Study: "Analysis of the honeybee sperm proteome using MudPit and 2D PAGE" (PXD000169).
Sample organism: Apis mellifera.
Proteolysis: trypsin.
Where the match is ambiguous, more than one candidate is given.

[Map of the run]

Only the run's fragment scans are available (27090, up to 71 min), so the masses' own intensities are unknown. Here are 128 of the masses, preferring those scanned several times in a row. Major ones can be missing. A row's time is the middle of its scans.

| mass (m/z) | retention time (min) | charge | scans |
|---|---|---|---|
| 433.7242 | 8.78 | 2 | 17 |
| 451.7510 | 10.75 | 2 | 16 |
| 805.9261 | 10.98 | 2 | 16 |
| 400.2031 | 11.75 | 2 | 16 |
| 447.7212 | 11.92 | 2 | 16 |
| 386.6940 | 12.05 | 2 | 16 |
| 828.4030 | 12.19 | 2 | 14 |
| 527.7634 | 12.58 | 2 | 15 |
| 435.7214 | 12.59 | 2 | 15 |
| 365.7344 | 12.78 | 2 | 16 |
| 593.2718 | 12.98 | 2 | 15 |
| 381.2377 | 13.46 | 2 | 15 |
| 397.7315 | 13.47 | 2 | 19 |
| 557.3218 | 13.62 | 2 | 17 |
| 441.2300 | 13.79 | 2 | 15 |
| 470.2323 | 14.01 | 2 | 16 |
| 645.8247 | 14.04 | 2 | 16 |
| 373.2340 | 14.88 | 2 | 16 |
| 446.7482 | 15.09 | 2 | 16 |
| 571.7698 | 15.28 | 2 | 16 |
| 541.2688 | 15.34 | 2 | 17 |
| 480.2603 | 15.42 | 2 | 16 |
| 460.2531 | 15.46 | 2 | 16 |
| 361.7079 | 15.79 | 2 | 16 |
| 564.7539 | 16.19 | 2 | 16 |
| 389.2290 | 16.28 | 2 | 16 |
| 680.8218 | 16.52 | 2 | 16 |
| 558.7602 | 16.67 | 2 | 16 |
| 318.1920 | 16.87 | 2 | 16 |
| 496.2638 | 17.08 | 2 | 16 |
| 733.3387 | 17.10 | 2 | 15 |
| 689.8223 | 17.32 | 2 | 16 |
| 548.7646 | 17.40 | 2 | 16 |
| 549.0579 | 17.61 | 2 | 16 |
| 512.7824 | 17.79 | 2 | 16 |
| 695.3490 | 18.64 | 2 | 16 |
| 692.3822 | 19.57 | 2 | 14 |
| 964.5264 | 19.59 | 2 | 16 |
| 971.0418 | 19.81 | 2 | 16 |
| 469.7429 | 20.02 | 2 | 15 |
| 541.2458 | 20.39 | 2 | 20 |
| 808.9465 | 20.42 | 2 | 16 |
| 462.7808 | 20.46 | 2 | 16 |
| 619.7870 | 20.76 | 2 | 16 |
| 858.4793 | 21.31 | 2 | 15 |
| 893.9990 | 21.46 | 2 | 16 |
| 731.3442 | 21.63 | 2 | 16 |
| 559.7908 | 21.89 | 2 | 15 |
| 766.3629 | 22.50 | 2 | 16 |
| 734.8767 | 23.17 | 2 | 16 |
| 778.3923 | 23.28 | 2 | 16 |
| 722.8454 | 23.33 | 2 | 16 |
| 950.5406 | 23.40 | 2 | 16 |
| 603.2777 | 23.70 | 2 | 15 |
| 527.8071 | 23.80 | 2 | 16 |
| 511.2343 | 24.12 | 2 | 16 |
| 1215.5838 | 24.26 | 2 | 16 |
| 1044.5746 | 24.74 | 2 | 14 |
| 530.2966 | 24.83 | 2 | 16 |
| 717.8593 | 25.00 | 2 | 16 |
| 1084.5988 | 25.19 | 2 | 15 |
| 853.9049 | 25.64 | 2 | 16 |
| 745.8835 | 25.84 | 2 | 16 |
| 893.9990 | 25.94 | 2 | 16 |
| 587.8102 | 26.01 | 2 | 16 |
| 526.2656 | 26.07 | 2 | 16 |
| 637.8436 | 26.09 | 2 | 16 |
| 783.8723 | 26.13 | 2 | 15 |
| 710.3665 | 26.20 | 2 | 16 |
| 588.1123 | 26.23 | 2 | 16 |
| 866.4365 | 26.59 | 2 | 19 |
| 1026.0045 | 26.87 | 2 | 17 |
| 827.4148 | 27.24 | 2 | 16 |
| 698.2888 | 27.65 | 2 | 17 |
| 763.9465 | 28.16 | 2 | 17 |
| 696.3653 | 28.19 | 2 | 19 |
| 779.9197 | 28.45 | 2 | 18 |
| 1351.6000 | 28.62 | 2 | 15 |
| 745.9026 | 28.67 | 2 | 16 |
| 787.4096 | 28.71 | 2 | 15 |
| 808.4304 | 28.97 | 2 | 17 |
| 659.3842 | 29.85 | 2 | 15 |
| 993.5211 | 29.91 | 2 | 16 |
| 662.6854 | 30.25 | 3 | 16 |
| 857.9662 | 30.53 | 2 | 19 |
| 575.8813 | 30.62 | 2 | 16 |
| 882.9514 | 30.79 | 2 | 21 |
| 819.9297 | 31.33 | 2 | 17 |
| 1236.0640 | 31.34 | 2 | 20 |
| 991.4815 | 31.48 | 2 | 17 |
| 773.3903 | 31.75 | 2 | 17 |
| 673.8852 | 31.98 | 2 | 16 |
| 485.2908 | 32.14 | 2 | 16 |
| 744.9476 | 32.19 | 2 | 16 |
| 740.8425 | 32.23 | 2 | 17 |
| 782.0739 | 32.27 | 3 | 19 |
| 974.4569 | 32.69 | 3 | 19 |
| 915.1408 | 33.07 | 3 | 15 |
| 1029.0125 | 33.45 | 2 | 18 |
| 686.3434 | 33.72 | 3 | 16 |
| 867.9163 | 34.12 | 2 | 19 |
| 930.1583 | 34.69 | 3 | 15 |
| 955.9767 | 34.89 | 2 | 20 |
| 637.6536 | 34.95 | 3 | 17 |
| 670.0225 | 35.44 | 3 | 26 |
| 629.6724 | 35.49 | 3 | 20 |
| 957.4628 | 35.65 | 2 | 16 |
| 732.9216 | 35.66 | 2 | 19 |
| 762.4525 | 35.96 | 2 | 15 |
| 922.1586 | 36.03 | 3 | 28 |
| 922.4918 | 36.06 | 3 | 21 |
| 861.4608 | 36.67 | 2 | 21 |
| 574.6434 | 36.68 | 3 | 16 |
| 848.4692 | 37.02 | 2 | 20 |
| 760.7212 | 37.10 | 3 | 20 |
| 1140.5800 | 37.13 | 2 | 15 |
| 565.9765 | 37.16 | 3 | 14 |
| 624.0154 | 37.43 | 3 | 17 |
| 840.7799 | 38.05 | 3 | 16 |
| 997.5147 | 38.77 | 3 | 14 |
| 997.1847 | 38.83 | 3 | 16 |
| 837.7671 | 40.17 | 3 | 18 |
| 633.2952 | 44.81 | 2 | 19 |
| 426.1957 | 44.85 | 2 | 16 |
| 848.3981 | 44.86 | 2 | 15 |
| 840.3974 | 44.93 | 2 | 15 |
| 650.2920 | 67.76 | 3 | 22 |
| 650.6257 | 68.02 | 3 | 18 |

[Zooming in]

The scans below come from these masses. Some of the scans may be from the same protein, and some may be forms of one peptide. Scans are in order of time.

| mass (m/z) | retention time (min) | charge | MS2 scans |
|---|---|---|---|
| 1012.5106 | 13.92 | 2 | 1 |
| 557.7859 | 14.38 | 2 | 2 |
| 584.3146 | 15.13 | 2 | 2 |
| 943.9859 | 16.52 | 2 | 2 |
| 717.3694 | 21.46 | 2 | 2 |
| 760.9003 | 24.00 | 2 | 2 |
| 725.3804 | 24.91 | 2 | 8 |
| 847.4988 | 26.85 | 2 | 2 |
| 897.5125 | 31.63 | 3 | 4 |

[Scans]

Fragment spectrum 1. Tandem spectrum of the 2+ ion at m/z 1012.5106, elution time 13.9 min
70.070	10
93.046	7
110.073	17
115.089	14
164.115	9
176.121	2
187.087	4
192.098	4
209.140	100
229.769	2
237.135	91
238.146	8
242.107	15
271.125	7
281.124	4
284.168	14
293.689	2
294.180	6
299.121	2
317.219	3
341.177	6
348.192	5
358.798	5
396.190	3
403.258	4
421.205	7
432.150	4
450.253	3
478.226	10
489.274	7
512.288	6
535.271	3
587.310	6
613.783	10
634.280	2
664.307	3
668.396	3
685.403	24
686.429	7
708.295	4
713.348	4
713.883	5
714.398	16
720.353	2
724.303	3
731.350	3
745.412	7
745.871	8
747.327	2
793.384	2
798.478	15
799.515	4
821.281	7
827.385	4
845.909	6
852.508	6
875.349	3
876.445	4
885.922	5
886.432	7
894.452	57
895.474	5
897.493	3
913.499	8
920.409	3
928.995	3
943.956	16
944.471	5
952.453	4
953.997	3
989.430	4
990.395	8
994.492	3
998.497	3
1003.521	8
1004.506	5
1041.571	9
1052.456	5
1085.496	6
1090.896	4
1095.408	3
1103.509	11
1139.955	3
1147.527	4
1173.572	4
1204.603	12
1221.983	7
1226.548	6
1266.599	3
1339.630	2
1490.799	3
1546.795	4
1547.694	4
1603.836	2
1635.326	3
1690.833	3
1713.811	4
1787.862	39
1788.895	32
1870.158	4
Assignments: {"110.073": "immonium H", "209.140": "a2", "237.135": "b2", "341.177": "VPSG internal", "396.190": "PSGGP internal", "421.205": "b4", "450.253": "a5", "478.226": "b5", "489.274": "y4", "512.288": "y9-H2O++", "535.271": "b6", "613.783": "b12++", "668.396": "y6-NH3", "685.403": "y6", "745.412": "y13++", "793.384": "y15-H2O++", "798.478": "y7", "845.909": "y16++", "885.922": "y17-NH3++", "886.432": "y17-NH3++ M+1", "894.452": "y17++", "895.474": "y8-H2O", "913.499": "y8", "943.956": "y18++", "944.471": "y18++ M+1", "1003.521": "p-H2O++", "1041.571": "y9", "1204.603": "y10", "1226.548": "b12", "1339.630": "b13", "1546.795": "y14", "1603.836": "y15", "1690.833": "y16", "1787.862": "y17", "1788.895": "y17 M+1"}
Assignment: HVPSGGPSTYQDIPVSNIR, 99%
From: Dihydrolipoamide acetyltransferase component of pyruvate dehydrogenase complex (551631, A0A7M7R8J0)

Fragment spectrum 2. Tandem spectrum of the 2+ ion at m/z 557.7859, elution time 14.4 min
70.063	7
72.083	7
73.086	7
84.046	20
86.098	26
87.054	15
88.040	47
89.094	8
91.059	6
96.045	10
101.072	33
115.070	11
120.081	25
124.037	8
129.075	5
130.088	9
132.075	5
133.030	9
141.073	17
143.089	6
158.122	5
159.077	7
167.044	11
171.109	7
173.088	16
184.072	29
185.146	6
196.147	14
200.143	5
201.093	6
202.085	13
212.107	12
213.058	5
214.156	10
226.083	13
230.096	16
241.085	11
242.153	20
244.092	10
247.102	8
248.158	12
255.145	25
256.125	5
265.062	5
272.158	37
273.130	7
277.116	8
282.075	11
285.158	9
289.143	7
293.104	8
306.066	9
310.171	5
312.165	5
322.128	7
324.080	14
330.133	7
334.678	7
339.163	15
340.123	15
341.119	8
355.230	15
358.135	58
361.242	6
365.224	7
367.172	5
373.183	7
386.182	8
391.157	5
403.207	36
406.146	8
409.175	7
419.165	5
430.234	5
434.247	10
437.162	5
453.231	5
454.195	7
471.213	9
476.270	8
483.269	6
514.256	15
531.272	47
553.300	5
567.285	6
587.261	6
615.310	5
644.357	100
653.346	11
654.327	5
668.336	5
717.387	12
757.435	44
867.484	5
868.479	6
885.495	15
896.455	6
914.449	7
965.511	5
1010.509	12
Assignments: {"70.063": "immonium P", "84.046": "immonium Q-NH3", "86.098": "immonium L/I", "87.054": "a1", "88.040": "immonium D", "101.072": "immonium Q", "202.085": "a2", "255.145": "y2-NH3", "330.133": "a3", "340.123": "b3-H2O", "341.119": "b3-NH3", "355.230": "QII internal", "358.135": "b3", "386.182": "y3-NH3", "403.207": "y3", "454.195": "b4-NH3", "471.213": "b4", "514.256": "y4-NH3", "531.272": "y4", "567.285": "b5-NH3", "644.357": "y5", "757.435": "y6", "868.479": "y7-NH3", "885.495": "y7"}
Assignment: NDQIIQMPR, 99%
From: Dihydrolipoamide acetyltransferase component of pyruvate dehydrogenase complex (551631, A0A7M7R8J0)

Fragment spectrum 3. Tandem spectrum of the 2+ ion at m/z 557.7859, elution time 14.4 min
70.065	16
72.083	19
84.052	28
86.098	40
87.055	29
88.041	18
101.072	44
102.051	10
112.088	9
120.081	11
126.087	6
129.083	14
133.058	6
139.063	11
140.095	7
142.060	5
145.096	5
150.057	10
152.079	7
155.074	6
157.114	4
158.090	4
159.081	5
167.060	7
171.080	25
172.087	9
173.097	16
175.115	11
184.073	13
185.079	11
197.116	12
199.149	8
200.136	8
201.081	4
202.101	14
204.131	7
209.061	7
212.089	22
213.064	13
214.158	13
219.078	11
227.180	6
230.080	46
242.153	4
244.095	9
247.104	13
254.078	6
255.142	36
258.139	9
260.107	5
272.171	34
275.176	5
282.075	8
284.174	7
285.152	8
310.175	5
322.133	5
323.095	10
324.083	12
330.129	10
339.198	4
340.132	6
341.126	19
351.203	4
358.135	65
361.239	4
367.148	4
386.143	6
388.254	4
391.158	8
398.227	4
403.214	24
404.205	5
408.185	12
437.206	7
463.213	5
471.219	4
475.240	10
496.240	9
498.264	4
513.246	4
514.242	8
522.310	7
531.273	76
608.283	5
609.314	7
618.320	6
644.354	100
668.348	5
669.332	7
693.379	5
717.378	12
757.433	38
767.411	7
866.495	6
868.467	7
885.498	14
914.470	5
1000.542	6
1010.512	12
The same precursor as scan 2 and at about the same time. The peaks in common include that scan's b3, b4, y3, y4, y5, y6 and y7.
Assignments: {"70.065": "immonium P", "86.098": "immonium L/I", "87.055": "a1", "88.041": "immonium D", "101.072": "immonium Q", "112.088": "immonium R-NH3", "158.090": "y1-NH3", "175.115": "y1", "214.158": "QI-CO internal", "227.180": "II internal", "230.080": "b2", "242.153": "QI internal", "244.095": "DQ internal", "255.142": "y2-NH3", "260.107": "QM internal", "272.171": "y2", "330.129": "a3", "340.132": "b3-H2O", "358.135": "b3", "403.214": "y3", "471.219": "b4", "514.242": "y4-NH3", "531.273": "y4", "644.354": "y5", "757.433": "y6", "868.467": "y7-NH3", "885.498": "y7", "1000.542": "y8"}
Assignment: NDQIIQMPR, 99%
From: Dihydrolipoamide acetyltransferase component of pyruvate dehydrogenase complex (551631, A0A7M7R8J0)

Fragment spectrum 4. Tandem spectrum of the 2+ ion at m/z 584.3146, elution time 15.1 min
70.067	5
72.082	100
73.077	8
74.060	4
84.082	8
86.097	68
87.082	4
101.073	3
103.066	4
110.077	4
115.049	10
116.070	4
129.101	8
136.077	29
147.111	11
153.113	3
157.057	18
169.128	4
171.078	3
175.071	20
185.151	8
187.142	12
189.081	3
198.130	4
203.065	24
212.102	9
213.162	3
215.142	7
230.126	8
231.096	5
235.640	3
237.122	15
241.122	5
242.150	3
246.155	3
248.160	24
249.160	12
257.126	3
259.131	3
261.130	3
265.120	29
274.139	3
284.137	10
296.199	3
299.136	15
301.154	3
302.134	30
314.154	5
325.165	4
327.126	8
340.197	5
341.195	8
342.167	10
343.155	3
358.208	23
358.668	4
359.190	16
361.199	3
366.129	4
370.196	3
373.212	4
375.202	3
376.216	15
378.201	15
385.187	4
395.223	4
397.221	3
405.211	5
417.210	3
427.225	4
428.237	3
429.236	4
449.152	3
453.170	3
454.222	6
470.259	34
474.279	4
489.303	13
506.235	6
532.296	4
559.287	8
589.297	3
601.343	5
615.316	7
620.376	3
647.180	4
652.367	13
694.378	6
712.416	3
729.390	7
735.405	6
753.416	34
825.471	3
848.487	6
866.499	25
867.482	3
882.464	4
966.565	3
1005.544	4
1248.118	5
Assignments: {"72.082": "immonium V", "74.060": "immonium T", "84.082": "immonium K-NH3", "86.097": "immonium L/I", "101.073": "immonium Q", "129.101": "y1-H2O", "136.077": "immonium Y", "147.111": "y1", "175.071": "a2", "187.142": "LT-CO internal", "203.065": "b2", "213.162": "VL internal", "215.142": "LT internal", "237.122": "TY-CO internal", "242.150": "IQ internal", "248.160": "y2", "265.120": "TY internal", "274.139": "a3", "302.134": "b3", "358.208": "y3-H2O", "359.190": "y3-NH3", "376.216": "y3", "378.201": "LTY internal", "405.211": "YIQ internal", "429.236": "DVLT internal", "474.279": "y8-H2O++", "489.303": "y4", "652.367": "y5", "735.405": "y6-H2O", "753.416": "y6", "848.487": "y7-H2O", "866.499": "y7"}
Assignment: SDVLTYIQTK, 99%
From: Dihydrolipoamide acetyltransferase component of pyruvate dehydrogenase complex (551631, A0A7M7R8J0)

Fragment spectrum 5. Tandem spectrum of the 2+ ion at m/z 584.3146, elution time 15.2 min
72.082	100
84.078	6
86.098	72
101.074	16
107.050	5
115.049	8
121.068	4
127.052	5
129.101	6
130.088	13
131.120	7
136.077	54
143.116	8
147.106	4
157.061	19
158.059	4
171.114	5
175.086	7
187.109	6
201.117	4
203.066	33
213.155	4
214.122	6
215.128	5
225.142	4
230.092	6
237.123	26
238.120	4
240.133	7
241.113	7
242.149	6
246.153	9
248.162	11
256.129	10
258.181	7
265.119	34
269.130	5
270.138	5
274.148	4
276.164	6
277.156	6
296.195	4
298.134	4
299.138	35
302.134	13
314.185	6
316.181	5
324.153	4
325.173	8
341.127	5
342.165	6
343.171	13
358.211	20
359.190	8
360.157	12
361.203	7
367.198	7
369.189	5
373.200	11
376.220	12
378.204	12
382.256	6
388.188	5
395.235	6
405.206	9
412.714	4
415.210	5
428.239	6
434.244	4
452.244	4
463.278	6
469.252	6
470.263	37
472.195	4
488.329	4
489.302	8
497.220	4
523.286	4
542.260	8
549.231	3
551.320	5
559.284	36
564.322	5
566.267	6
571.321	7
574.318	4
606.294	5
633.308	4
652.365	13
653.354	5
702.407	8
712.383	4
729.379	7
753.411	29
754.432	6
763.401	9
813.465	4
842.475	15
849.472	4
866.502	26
The same precursor as scan 4 and at about the same time. Shared peaks include that scan's b2, b3, y2, y3, y4, y5, y6 and y7.
Assignments: {"72.082": "immonium V", "84.078": "immonium K-NH3", "86.098": "immonium L/I", "101.074": "immonium Q", "129.101": "y1-H2O", "130.088": "y1-NH3", "136.077": "immonium Y", "203.066": "b2", "248.162": "y2", "302.134": "b3", "358.211": "y3-H2O", "359.190": "y3-NH3", "376.220": "y3", "378.204": "LTY internal", "405.206": "YIQ internal", "489.302": "y4", "652.365": "y5", "753.411": "y6", "849.472": "y7-NH3", "866.502": "y7"}
Assignment: SDVLTYIQTK, 99%
From: Dihydrolipoamide acetyltransferase component of pyruvate dehydrogenase complex (551631, A0A7M7R8J0)

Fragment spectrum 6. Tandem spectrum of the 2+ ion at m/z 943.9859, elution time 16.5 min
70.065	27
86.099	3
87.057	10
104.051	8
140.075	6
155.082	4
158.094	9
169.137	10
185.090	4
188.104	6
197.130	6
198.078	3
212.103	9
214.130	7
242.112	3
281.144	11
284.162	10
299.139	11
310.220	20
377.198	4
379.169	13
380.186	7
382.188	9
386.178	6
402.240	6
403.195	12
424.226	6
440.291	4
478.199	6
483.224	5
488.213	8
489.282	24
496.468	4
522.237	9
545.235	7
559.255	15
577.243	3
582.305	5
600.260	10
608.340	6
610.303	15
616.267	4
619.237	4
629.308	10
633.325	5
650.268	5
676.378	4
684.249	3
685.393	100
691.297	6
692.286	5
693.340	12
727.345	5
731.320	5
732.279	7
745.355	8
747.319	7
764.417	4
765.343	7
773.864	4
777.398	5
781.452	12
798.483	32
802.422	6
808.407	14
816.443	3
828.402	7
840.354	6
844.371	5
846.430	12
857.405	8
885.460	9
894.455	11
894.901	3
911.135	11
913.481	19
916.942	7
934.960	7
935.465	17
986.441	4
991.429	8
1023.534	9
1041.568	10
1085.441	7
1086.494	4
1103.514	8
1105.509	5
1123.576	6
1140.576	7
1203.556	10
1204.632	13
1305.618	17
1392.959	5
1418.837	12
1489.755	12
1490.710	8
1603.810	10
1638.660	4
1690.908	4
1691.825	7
Compared with scan 1, this peptide measures about 137.05 Da lighter. The peaks in common include that scan's y4, y6, y7, y8, y9, y15 and y17++. Shifted by that mass: scan 1's b4 to 284.162 (b3 here).
Assignments: {"70.065": "immonium P", "86.099": "immonium L/I", "87.057": "immonium N", "155.082": "GP internal", "158.094": "y1-NH3", "169.137": "a2", "185.090": "PS internal", "197.130": "b2", "212.103": "GGP internal", "242.112": "PSG internal", "284.162": "b3", "299.139": "PSGG internal", "380.186": "b5-H2O", "402.240": "y3", "483.224": "PSGGPS internal", "489.282": "y4", "582.305": "b7", "685.393": "y6", "692.286": "PSTYQD internal", "781.452": "y7-NH3", "798.483": "y7", "802.422": "y15++", "828.402": "b9-H2O", "846.430": "b9", "885.460": "y17-H2O++", "894.455": "y17++", "913.481": "y8", "934.960": "p-H2O++", "935.465": "p-NH3++", "1023.534": "y9-H2O", "1041.568": "y9", "1204.632": "y10", "1489.755": "y13", "1603.810": "y15"}
Assignment: VPSGGPSTYQDIPVSNIR, 99%
From: Dihydrolipoamide acetyltransferase component of pyruvate dehydrogenase complex (551631, A0A7M7R8J0)

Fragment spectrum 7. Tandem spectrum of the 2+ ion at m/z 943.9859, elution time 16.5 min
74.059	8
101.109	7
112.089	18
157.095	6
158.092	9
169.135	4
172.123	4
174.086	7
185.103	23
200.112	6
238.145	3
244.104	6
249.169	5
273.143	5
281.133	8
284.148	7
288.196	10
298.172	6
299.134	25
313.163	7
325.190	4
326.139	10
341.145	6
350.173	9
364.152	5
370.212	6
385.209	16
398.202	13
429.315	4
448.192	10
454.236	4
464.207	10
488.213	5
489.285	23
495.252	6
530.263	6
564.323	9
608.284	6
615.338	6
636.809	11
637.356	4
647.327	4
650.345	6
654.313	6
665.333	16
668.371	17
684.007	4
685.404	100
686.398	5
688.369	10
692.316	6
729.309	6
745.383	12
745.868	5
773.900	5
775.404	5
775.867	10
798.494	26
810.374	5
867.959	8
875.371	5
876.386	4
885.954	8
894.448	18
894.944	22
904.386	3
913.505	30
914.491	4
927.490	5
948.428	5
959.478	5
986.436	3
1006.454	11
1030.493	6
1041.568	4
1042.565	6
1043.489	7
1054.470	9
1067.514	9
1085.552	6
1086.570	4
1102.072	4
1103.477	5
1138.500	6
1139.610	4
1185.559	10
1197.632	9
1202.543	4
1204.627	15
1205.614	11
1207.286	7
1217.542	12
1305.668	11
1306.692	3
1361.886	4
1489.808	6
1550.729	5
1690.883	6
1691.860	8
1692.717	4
Same precursor as scan 6 and at about the same time. Shared peaks include that scan's y4, y6, y7, y9, y10 and y17++.
Assignments: {"74.059": "immonium T", "112.089": "immonium R-NH3", "158.092": "y1-NH3", "169.135": "a2", "288.196": "y2", "299.134": "PSGG internal", "370.212": "a5", "385.209": "y3-NH3", "398.202": "b5", "454.236": "QDIP internal", "489.285": "y4", "495.252": "b6", "665.333": "b8-H2O", "668.371": "y6-NH3", "685.404": "y6", "686.398": "y6 M+1", "688.369": "y12-NH3++", "745.383": "y13++", "773.900": "y14++", "798.494": "y7", "885.954": "y17-NH3++", "894.448": "y17++", "894.944": "y17++ M+1", "913.505": "y8", "1041.568": "y9", "1185.559": "b12-NH3", "1202.543": "b12", "1204.627": "y10", "1205.614": "y10 M+1", "1305.668": "y11", "1306.692": "y11 M+1", "1489.808": "y13", "1690.883": "y16", "1691.860": "y16 M+1"}
Assignment: VPSGGPSTYQDIPVSNIR, 99%
From: Dihydrolipoamide acetyltransferase component of pyruvate dehydrogenase complex (551631, A0A7M7R8J0)

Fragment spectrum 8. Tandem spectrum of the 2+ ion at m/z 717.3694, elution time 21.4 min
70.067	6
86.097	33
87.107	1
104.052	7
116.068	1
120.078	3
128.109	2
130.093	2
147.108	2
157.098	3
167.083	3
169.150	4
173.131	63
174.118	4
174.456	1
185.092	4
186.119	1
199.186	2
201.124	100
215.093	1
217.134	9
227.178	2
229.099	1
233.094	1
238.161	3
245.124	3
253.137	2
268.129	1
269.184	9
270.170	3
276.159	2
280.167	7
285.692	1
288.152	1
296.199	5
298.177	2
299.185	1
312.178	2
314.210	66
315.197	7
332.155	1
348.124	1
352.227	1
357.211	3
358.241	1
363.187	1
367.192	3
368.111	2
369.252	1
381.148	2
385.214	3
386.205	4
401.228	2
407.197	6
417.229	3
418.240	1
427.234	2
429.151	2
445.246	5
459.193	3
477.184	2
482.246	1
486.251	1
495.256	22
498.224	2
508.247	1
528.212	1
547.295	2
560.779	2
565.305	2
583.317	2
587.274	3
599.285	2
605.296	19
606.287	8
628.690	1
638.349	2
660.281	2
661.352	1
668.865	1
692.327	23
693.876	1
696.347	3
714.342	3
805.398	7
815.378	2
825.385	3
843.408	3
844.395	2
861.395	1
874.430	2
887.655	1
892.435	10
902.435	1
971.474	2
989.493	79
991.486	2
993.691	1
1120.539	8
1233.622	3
Assignments: {"70.067": "immonium P", "86.097": "immonium L/I", "104.052": "immonium M", "147.108": "y1", "157.098": "PS-CO internal", "167.083": "PS-H2O internal", "173.131": "a2", "185.092": "PS internal", "201.124": "b2", "227.178": "IL internal", "229.099": "MP internal", "233.094": "TM internal", "276.159": "y2", "280.167": "PSL-H2O internal", "288.152": "SLS internal", "296.199": "b3-H2O", "298.177": "PSL internal", "314.210": "b3", "385.214": "PSLS internal", "407.197": "y3", "427.234": "b4-H2O", "445.246": "b4", "459.193": "PTME internal", "486.251": "y9-H2O++", "495.256": "y9++", "508.247": "y4", "560.779": "y10++", "583.317": "PSLSPT internal", "587.274": "y5-H2O", "605.296": "y5", "692.327": "y6", "805.398": "y7", "874.430": "y8-H2O", "892.435": "y8", "971.474": "y9-H2O", "989.493": "y9", "1120.539": "y10", "1233.622": "y11"}
Assignment: SILMPSLSPTMEK, 99%
From: Dihydrolipoamide acetyltransferase component of pyruvate dehydrogenase complex (551631, A0A7M7R8J0)

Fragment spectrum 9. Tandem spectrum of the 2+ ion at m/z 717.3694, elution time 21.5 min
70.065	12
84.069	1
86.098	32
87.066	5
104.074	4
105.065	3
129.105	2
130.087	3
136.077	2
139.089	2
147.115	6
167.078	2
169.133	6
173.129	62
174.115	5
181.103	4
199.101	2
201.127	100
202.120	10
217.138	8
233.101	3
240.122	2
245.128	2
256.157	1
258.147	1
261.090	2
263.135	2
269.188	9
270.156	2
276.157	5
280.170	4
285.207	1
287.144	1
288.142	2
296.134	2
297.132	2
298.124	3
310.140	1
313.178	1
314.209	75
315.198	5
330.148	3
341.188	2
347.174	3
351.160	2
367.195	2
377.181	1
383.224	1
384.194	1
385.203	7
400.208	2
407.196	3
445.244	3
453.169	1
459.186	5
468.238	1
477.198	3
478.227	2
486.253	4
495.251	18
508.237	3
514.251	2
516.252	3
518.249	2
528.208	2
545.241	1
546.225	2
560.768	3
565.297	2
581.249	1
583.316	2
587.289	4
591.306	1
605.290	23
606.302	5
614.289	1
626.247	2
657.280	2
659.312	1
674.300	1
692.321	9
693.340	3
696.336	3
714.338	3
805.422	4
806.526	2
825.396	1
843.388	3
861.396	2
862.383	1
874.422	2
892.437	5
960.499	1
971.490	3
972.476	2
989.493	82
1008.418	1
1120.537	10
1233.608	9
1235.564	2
The same precursor as scan 8 and at about the same time. Recurring here: scan 8's y5, y6, y8, y9, y9++, y10, y10++ and y11.
Assignments: {"70.065": "immonium P", "86.098": "immonium L/I", "130.087": "y1-NH3", "147.115": "y1", "173.129": "a2", "201.127": "b2", "217.138": "LM-CO internal", "245.128": "LM internal", "258.147": "y2-H2O", "261.090": "ME internal", "276.157": "y2", "314.209": "b3", "330.148": "PTM internal", "385.203": "PSLS internal", "407.196": "y3", "445.244": "b4", "459.186": "PTME internal", "486.253": "y9-H2O++", "495.251": "y9++", "508.237": "y4", "560.768": "y10++", "587.289": "y5-H2O", "605.290": "y5", "606.302": "y5 M+1", "674.300": "y6-H2O", "692.321": "y6", "805.422": "y7", "874.422": "y8-H2O", "892.437": "y8", "971.490": "y9-H2O", "972.476": "y9-NH3", "989.493": "y9", "1120.537": "y10", "1233.608": "y11"}
Assignment: SILMPSLSPTMEK, 99%
From: Dihydrolipoamide acetyltransferase component of pyruvate dehydrogenase complex (551631, A0A7M7R8J0)

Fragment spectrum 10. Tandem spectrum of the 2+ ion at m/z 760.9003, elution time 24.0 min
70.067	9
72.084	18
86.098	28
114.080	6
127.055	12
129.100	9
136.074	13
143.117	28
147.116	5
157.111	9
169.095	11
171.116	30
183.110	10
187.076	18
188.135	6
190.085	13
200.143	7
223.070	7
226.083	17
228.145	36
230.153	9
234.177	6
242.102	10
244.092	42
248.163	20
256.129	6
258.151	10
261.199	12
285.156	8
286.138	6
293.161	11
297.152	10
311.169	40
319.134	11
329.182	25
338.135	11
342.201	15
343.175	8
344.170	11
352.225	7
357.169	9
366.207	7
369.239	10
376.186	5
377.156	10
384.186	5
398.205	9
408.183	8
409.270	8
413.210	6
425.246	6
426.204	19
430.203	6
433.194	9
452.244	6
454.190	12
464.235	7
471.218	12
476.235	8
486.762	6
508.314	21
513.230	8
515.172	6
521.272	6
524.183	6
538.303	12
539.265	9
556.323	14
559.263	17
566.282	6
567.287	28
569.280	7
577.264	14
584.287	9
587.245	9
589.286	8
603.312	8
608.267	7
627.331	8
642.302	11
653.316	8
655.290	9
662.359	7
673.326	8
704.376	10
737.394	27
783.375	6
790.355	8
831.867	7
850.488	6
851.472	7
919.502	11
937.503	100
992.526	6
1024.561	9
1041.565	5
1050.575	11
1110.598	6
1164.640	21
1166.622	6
Assignments: {"86.098": "immonium L/I", "129.100": "y1-H2O", "147.116": "y1", "187.076": "b2", "226.083": "b3-H2O", "230.153": "y2-H2O", "244.092": "b3", "248.163": "y2", "285.156": "GIN internal", "286.138": "DGI internal", "329.182": "a4", "357.169": "b4", "376.186": "DFI internal", "454.190": "b5-NH3", "471.218": "b5", "508.314": "y4", "566.282": "b6-H2O", "567.287": "b6-NH3", "584.287": "b6", "653.316": "b7-H2O", "737.394": "y6", "850.488": "y7", "919.502": "y8-H2O", "937.503": "y8", "1050.575": "y9", "1164.640": "y10"}
Assignment: ADGINISINDFITK, 99%
From: Dihydrolipoamide acetyltransferase component of pyruvate dehydrogenase complex (551631, A0A7M7R8J0)

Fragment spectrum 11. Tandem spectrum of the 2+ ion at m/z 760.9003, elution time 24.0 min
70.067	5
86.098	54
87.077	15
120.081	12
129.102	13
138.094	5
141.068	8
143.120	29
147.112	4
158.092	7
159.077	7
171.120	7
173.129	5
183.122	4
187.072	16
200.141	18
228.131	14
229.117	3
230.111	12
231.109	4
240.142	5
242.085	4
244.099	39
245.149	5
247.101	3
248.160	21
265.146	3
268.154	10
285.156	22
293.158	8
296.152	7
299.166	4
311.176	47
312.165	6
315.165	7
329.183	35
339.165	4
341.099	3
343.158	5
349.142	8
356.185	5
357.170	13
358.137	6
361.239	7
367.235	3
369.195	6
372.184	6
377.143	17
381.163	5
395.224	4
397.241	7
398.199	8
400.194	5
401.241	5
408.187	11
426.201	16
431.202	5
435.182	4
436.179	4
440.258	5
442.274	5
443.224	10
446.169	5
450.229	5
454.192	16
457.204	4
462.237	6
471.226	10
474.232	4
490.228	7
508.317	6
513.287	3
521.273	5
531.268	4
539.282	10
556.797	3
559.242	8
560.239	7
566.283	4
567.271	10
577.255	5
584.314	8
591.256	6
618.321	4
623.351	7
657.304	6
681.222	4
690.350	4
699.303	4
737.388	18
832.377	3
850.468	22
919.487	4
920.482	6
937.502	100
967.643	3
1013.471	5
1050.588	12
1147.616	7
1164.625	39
Same precursor as scan 10 and at about the same time. Shared peaks include scan 10's b5, y1, y2, y4, y6, y8, y9 and y10.
Assignments: {"86.098": "immonium L/I", "120.081": "immonium F", "129.102": "y1-H2O", "147.112": "y1", "159.077": "a2", "187.072": "b2", "200.141": "IN-CO internal", "228.131": "IN internal", "244.099": "b3", "248.160": "y2", "285.156": "GIN internal", "315.165": "NIS internal", "329.183": "a4", "339.165": "b4-H2O", "343.158": "IND internal", "357.170": "b4", "361.239": "y3", "377.143": "NDF internal", "443.224": "a5", "454.192": "b5-NH3", "471.226": "b5", "490.228": "INDF internal", "508.317": "y4", "566.283": "b6-H2O", "567.271": "b6-NH3", "584.314": "b6", "623.351": "y5", "737.388": "y6", "850.468": "y7", "919.487": "y8-H2O", "920.482": "y8-NH3", "937.502": "y8", "1013.471": "b10", "1050.588": "y9", "1147.616": "y10-NH3", "1164.625": "y10"}
Assignment: ADGINISINDFITK, 99%
From: Dihydrolipoamide acetyltransferase component of pyruvate dehydrogenase complex (551631, A0A7M7R8J0)

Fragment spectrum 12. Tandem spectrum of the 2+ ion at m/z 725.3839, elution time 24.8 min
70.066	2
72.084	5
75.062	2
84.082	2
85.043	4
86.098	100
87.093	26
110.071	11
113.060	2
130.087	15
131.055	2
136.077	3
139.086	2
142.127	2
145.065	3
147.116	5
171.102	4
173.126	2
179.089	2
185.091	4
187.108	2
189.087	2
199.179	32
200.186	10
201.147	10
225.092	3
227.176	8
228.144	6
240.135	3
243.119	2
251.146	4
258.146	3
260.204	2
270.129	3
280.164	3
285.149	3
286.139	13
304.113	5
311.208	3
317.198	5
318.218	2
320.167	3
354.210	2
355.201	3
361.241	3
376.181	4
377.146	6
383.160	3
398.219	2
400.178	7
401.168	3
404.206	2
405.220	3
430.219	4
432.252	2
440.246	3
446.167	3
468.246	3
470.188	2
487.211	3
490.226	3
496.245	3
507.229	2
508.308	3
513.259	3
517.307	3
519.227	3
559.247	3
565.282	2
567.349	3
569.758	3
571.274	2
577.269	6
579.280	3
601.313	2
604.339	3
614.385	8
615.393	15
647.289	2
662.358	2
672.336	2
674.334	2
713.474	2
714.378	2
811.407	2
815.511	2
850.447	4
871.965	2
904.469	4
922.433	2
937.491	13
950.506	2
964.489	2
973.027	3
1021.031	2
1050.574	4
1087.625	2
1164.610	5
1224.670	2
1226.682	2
Compared with scan 10, the neutral mass is about 71.03 Da lighter. Recurring here: that scan's y4, y8 and y9. Shifted by that mass: scan 10's b4 to 286.139 (b3 here), b5 to 400.178 (b4 here), b6 to 513.259 (b5 here).
Assignments: {"84.082": "immonium K-NH3", "86.098": "immonium L/I", "130.087": "y1-NH3", "258.146": "a3", "285.149": "GIN internal", "286.139": "b3", "361.241": "y3", "376.181": "DFI internal", "377.146": "NDF internal", "400.178": "b4", "490.226": "INDF internal", "508.308": "y4", "513.259": "b5", "850.447": "y7", "937.491": "y8", "1050.574": "y9", "1164.610": "y10"}
Assignment: DGINISINDFITK, 99%
From: Dihydrolipoamide acetyltransferase component of pyruvate dehydrogenase complex (551631, A0A7M7R8J0)

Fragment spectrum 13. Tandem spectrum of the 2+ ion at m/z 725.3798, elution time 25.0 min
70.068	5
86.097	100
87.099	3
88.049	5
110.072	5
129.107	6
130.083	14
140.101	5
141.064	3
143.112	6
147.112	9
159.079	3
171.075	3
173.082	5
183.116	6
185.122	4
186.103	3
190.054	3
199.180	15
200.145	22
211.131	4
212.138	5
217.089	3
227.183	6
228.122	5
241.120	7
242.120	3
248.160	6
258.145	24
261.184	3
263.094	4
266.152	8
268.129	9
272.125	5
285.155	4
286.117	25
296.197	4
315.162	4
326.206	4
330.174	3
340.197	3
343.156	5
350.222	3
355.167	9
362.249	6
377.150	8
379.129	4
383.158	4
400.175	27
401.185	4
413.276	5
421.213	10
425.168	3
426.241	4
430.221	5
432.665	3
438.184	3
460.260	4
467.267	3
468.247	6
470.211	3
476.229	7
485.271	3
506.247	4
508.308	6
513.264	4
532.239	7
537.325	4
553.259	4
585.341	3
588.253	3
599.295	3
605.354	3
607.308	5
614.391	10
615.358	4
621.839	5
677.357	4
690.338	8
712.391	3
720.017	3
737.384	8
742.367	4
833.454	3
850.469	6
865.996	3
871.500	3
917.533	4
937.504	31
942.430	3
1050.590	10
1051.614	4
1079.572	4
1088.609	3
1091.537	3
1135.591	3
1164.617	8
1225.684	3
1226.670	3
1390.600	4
The same precursor as scan 12 and at about the same time. The peaks in common include scan 12's b4, b5, y4, y8, y9 and y10.
Assignments: {"86.097": "immonium L/I", "87.099": "immonium L/I M+1", "130.083": "y1-NH3", "147.112": "y1", "248.160": "y2", "258.145": "a3", "268.129": "b3-H2O", "285.155": "GIN internal", "315.162": "NIS internal", "343.156": "IND internal", "383.158": "b4-NH3", "400.175": "b4", "401.185": "b4 M+1", "460.260": "y8-H2O++", "485.271": "a5", "508.308": "y4", "513.264": "b5", "737.384": "y6", "833.454": "y7-NH3", "850.469": "y7", "937.504": "y8", "942.430": "b9", "1050.590": "y9", "1164.617": "y10"}
Assignment: DGINISINDFITK, 99%
From: Dihydrolipoamide acetyltransferase component of pyruvate dehydrogenase complex (551631, A0A7M7R8J0)

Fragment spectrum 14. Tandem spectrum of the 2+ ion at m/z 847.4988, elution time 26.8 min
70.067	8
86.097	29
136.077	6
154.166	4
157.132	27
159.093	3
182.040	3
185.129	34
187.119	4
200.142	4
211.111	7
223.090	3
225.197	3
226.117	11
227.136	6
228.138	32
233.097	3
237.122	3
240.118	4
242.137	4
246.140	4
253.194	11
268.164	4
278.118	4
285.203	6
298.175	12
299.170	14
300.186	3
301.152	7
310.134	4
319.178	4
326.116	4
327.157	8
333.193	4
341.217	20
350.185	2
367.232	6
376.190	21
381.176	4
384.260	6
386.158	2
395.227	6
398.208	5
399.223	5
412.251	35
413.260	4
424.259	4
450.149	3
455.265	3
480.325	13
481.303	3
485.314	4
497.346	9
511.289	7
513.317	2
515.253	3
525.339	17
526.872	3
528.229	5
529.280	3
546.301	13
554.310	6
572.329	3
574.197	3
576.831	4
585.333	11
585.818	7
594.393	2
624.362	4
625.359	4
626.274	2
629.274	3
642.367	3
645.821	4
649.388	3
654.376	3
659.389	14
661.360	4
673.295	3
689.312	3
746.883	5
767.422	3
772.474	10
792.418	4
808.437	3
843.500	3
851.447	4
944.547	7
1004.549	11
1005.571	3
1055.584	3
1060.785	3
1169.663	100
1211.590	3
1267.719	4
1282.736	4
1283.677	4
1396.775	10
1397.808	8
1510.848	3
Assignments: {"70.067": "immonium P", "86.097": "immonium L/I", "157.132": "a2", "185.129": "b2", "200.142": "IN-CO internal", "226.117": "PQ internal", "228.138": "IN internal", "301.152": "y3-H2O", "319.178": "y3", "341.217": "IIN internal", "376.190": "y4", "384.260": "a4", "395.227": "b4-NH3", "398.208": "PQTA internal", "412.251": "b4", "413.260": "y9-H2O++", "497.346": "a5", "511.289": "PQTAI internal", "525.339": "b5", "529.280": "y6-NH3", "546.301": "y6", "576.831": "y12-NH3++", "585.333": "y12++", "624.362": "PQTAIL internal", "642.367": "y7-NH3", "659.389": "y7", "772.474": "y8", "843.500": "y9", "944.547": "y10", "1055.584": "y11-NH3", "1169.663": "y12", "1282.736": "y13", "1396.775": "y14"}
Assignment: AIINLPQTAILAVGSGR, 99%
From: Dihydrolipoamide acetyltransferase component of pyruvate dehydrogenase complex (551631, A0A7M7R8J0)

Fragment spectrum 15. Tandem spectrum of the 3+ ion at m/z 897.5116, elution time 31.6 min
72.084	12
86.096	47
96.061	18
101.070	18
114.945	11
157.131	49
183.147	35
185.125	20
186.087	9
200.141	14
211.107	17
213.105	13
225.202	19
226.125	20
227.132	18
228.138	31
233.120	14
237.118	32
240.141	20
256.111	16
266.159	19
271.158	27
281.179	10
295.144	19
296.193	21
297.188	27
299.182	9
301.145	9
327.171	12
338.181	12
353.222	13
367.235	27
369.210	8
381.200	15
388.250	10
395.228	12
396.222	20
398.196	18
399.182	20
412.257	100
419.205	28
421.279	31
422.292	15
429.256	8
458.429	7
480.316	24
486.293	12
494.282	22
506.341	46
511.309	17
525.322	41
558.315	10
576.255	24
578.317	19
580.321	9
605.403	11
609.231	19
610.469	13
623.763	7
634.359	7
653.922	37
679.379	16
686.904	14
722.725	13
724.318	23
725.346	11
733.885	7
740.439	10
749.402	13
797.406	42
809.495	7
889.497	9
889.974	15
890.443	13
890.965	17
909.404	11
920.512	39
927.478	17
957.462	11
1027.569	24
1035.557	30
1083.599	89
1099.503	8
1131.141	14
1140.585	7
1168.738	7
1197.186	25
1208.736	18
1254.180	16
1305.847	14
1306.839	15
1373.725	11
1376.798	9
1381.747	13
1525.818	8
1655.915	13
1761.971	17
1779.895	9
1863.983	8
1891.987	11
Compared with scan 14, this peptide measures about 996.53 Da heavier. The peaks in common include scan 14's b2 and b4. Shifted by that mass, divided by the ion's charge: scan 14's y7 to 1655.915 (y16 here), y12++ to 1083.599 (y21++ here).
Assignments: {"86.096": "immonium L/I", "101.070": "immonium Q", "157.131": "a2", "185.125": "b2", "228.138": "AVG internal", "301.145": "QTA internal", "327.171": "PQT internal", "388.250": "y3", "395.228": "b4-NH3", "398.196": "PQTA internal", "412.257": "b4", "525.322": "b5", "740.439": "y7-NH3", "920.512": "y18++", "1083.599": "y21++", "1131.141": "y22-H2O++", "1197.186": "y23++", "1525.818": "y15-NH3", "1655.915": "y16"}
Assignment: AIINLPQTAILAVGSGREELNAALQK, 90%
From: Dihydrolipoamide acetyltransferase component of pyruvate dehydrogenase complex (551631, A0A7M7R8J0)

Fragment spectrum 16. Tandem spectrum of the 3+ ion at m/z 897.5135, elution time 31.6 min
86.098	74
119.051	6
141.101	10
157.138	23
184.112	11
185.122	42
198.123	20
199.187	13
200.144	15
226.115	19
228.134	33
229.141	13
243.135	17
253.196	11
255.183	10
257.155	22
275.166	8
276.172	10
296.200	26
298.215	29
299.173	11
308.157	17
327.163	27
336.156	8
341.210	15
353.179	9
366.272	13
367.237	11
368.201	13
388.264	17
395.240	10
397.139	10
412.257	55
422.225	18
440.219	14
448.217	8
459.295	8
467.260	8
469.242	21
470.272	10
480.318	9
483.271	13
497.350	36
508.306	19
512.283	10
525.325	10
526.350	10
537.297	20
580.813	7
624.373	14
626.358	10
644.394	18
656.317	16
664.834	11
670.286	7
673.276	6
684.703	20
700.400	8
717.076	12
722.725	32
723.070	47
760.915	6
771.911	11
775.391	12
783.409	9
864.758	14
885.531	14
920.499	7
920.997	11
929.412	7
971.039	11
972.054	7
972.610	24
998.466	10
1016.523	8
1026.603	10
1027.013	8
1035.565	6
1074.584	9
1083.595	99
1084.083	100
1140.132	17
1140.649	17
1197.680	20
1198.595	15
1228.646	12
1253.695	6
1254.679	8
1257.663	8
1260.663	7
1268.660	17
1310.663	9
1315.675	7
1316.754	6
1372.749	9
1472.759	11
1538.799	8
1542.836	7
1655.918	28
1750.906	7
The same precursor as scan 15 and at about the same time. Recurring here: scan 15's b2, b4, b5, y16, y18++ and y21++.
Assignments: {"86.098": "immonium L/I", "157.138": "a2", "185.122": "b2", "228.134": "AVG internal", "229.141": "AVG internal M+1", "257.155": "y5-NH3++", "275.166": "y2", "298.215": "b3", "299.173": "LNA internal", "327.163": "PQT internal", "388.264": "y3", "395.240": "b4-NH3", "412.257": "b4", "459.295": "y4", "497.350": "a5", "508.306": "b5-NH3", "525.325": "b5", "624.373": "PQTAIL internal", "644.394": "y6", "771.911": "y15++", "920.499": "y18++", "920.997": "y18++ M+1", "971.039": "y19++", "1074.584": "y21-H2O++", "1083.595": "y21++", "1084.083": "y21++ M+1", "1140.132": "y22++", "1140.649": "y22++ M+1", "1228.646": "y11", "1253.695": "y24++", "1315.675": "y12", "1372.749": "y13", "1542.836": "y15", "1655.918": "y16"}
Assignment: AIINLPQTAILAVGSGREELNAALQK, 99%
From: Dihydrolipoamide acetyltransferase component of pyruvate dehydrogenase complex (551631, A0A7M7R8J0)

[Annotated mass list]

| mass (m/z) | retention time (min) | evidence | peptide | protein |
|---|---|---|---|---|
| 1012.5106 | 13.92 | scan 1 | HVPSGGPSTYQDIPVSNIR | Dihydrolipoamide acetyltransferase component of pyruvate dehydrogenase complex (A0A7M7R8J0) |
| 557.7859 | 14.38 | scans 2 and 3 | NDQIIQMPR | Dihydrolipoamide acetyltransferase component of pyruvate dehydrogenase complex (A0A7M7R8J0) |
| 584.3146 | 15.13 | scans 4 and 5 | SDVLTYIQTK | Dihydrolipoamide acetyltransferase component of pyruvate dehydrogenase complex (A0A7M7R8J0) |
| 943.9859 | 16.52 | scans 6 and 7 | VPSGGPSTYQDIPVSNIR | Dihydrolipoamide acetyltransferase component of pyruvate dehydrogenase complex (A0A7M7R8J0) |
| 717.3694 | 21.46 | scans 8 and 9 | SILMPSLSPTMEK | Dihydrolipoamide acetyltransferase component of pyruvate dehydrogenase complex (A0A7M7R8J0) |
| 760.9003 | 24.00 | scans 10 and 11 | ADGINISINDFITK | Dihydrolipoamide acetyltransferase component of pyruvate dehydrogenase complex (A0A7M7R8J0) |
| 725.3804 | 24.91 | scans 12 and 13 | DGINISINDFITK | Dihydrolipoamide acetyltransferase component of pyruvate dehydrogenase complex (A0A7M7R8J0) |
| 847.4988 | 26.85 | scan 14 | AIINLPQTAILAVGSGR | Dihydrolipoamide acetyltransferase component of pyruvate dehydrogenase complex (A0A7M7R8J0) |
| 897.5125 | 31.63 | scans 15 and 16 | AIINLPQTAILAVGSGREELNAALQK | Dihydrolipoamide acetyltransferase component of pyruvate dehydrogenase complex (A0A7M7R8J0) |

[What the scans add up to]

- Scans 1, 2, 3, 4, 5, 6, 7, 8, 9, 10, 11, 12, 13, 14, 15 and 16: 9 peptides of Dihydrolipoamide acetyltransferase component of pyruvate dehydrogenase complex (551631, A0A7M7R8J0). These scans cover residues 47-59, 348-357, 383-401, 438-451, 469-477 and 547-572 of its 622 residues.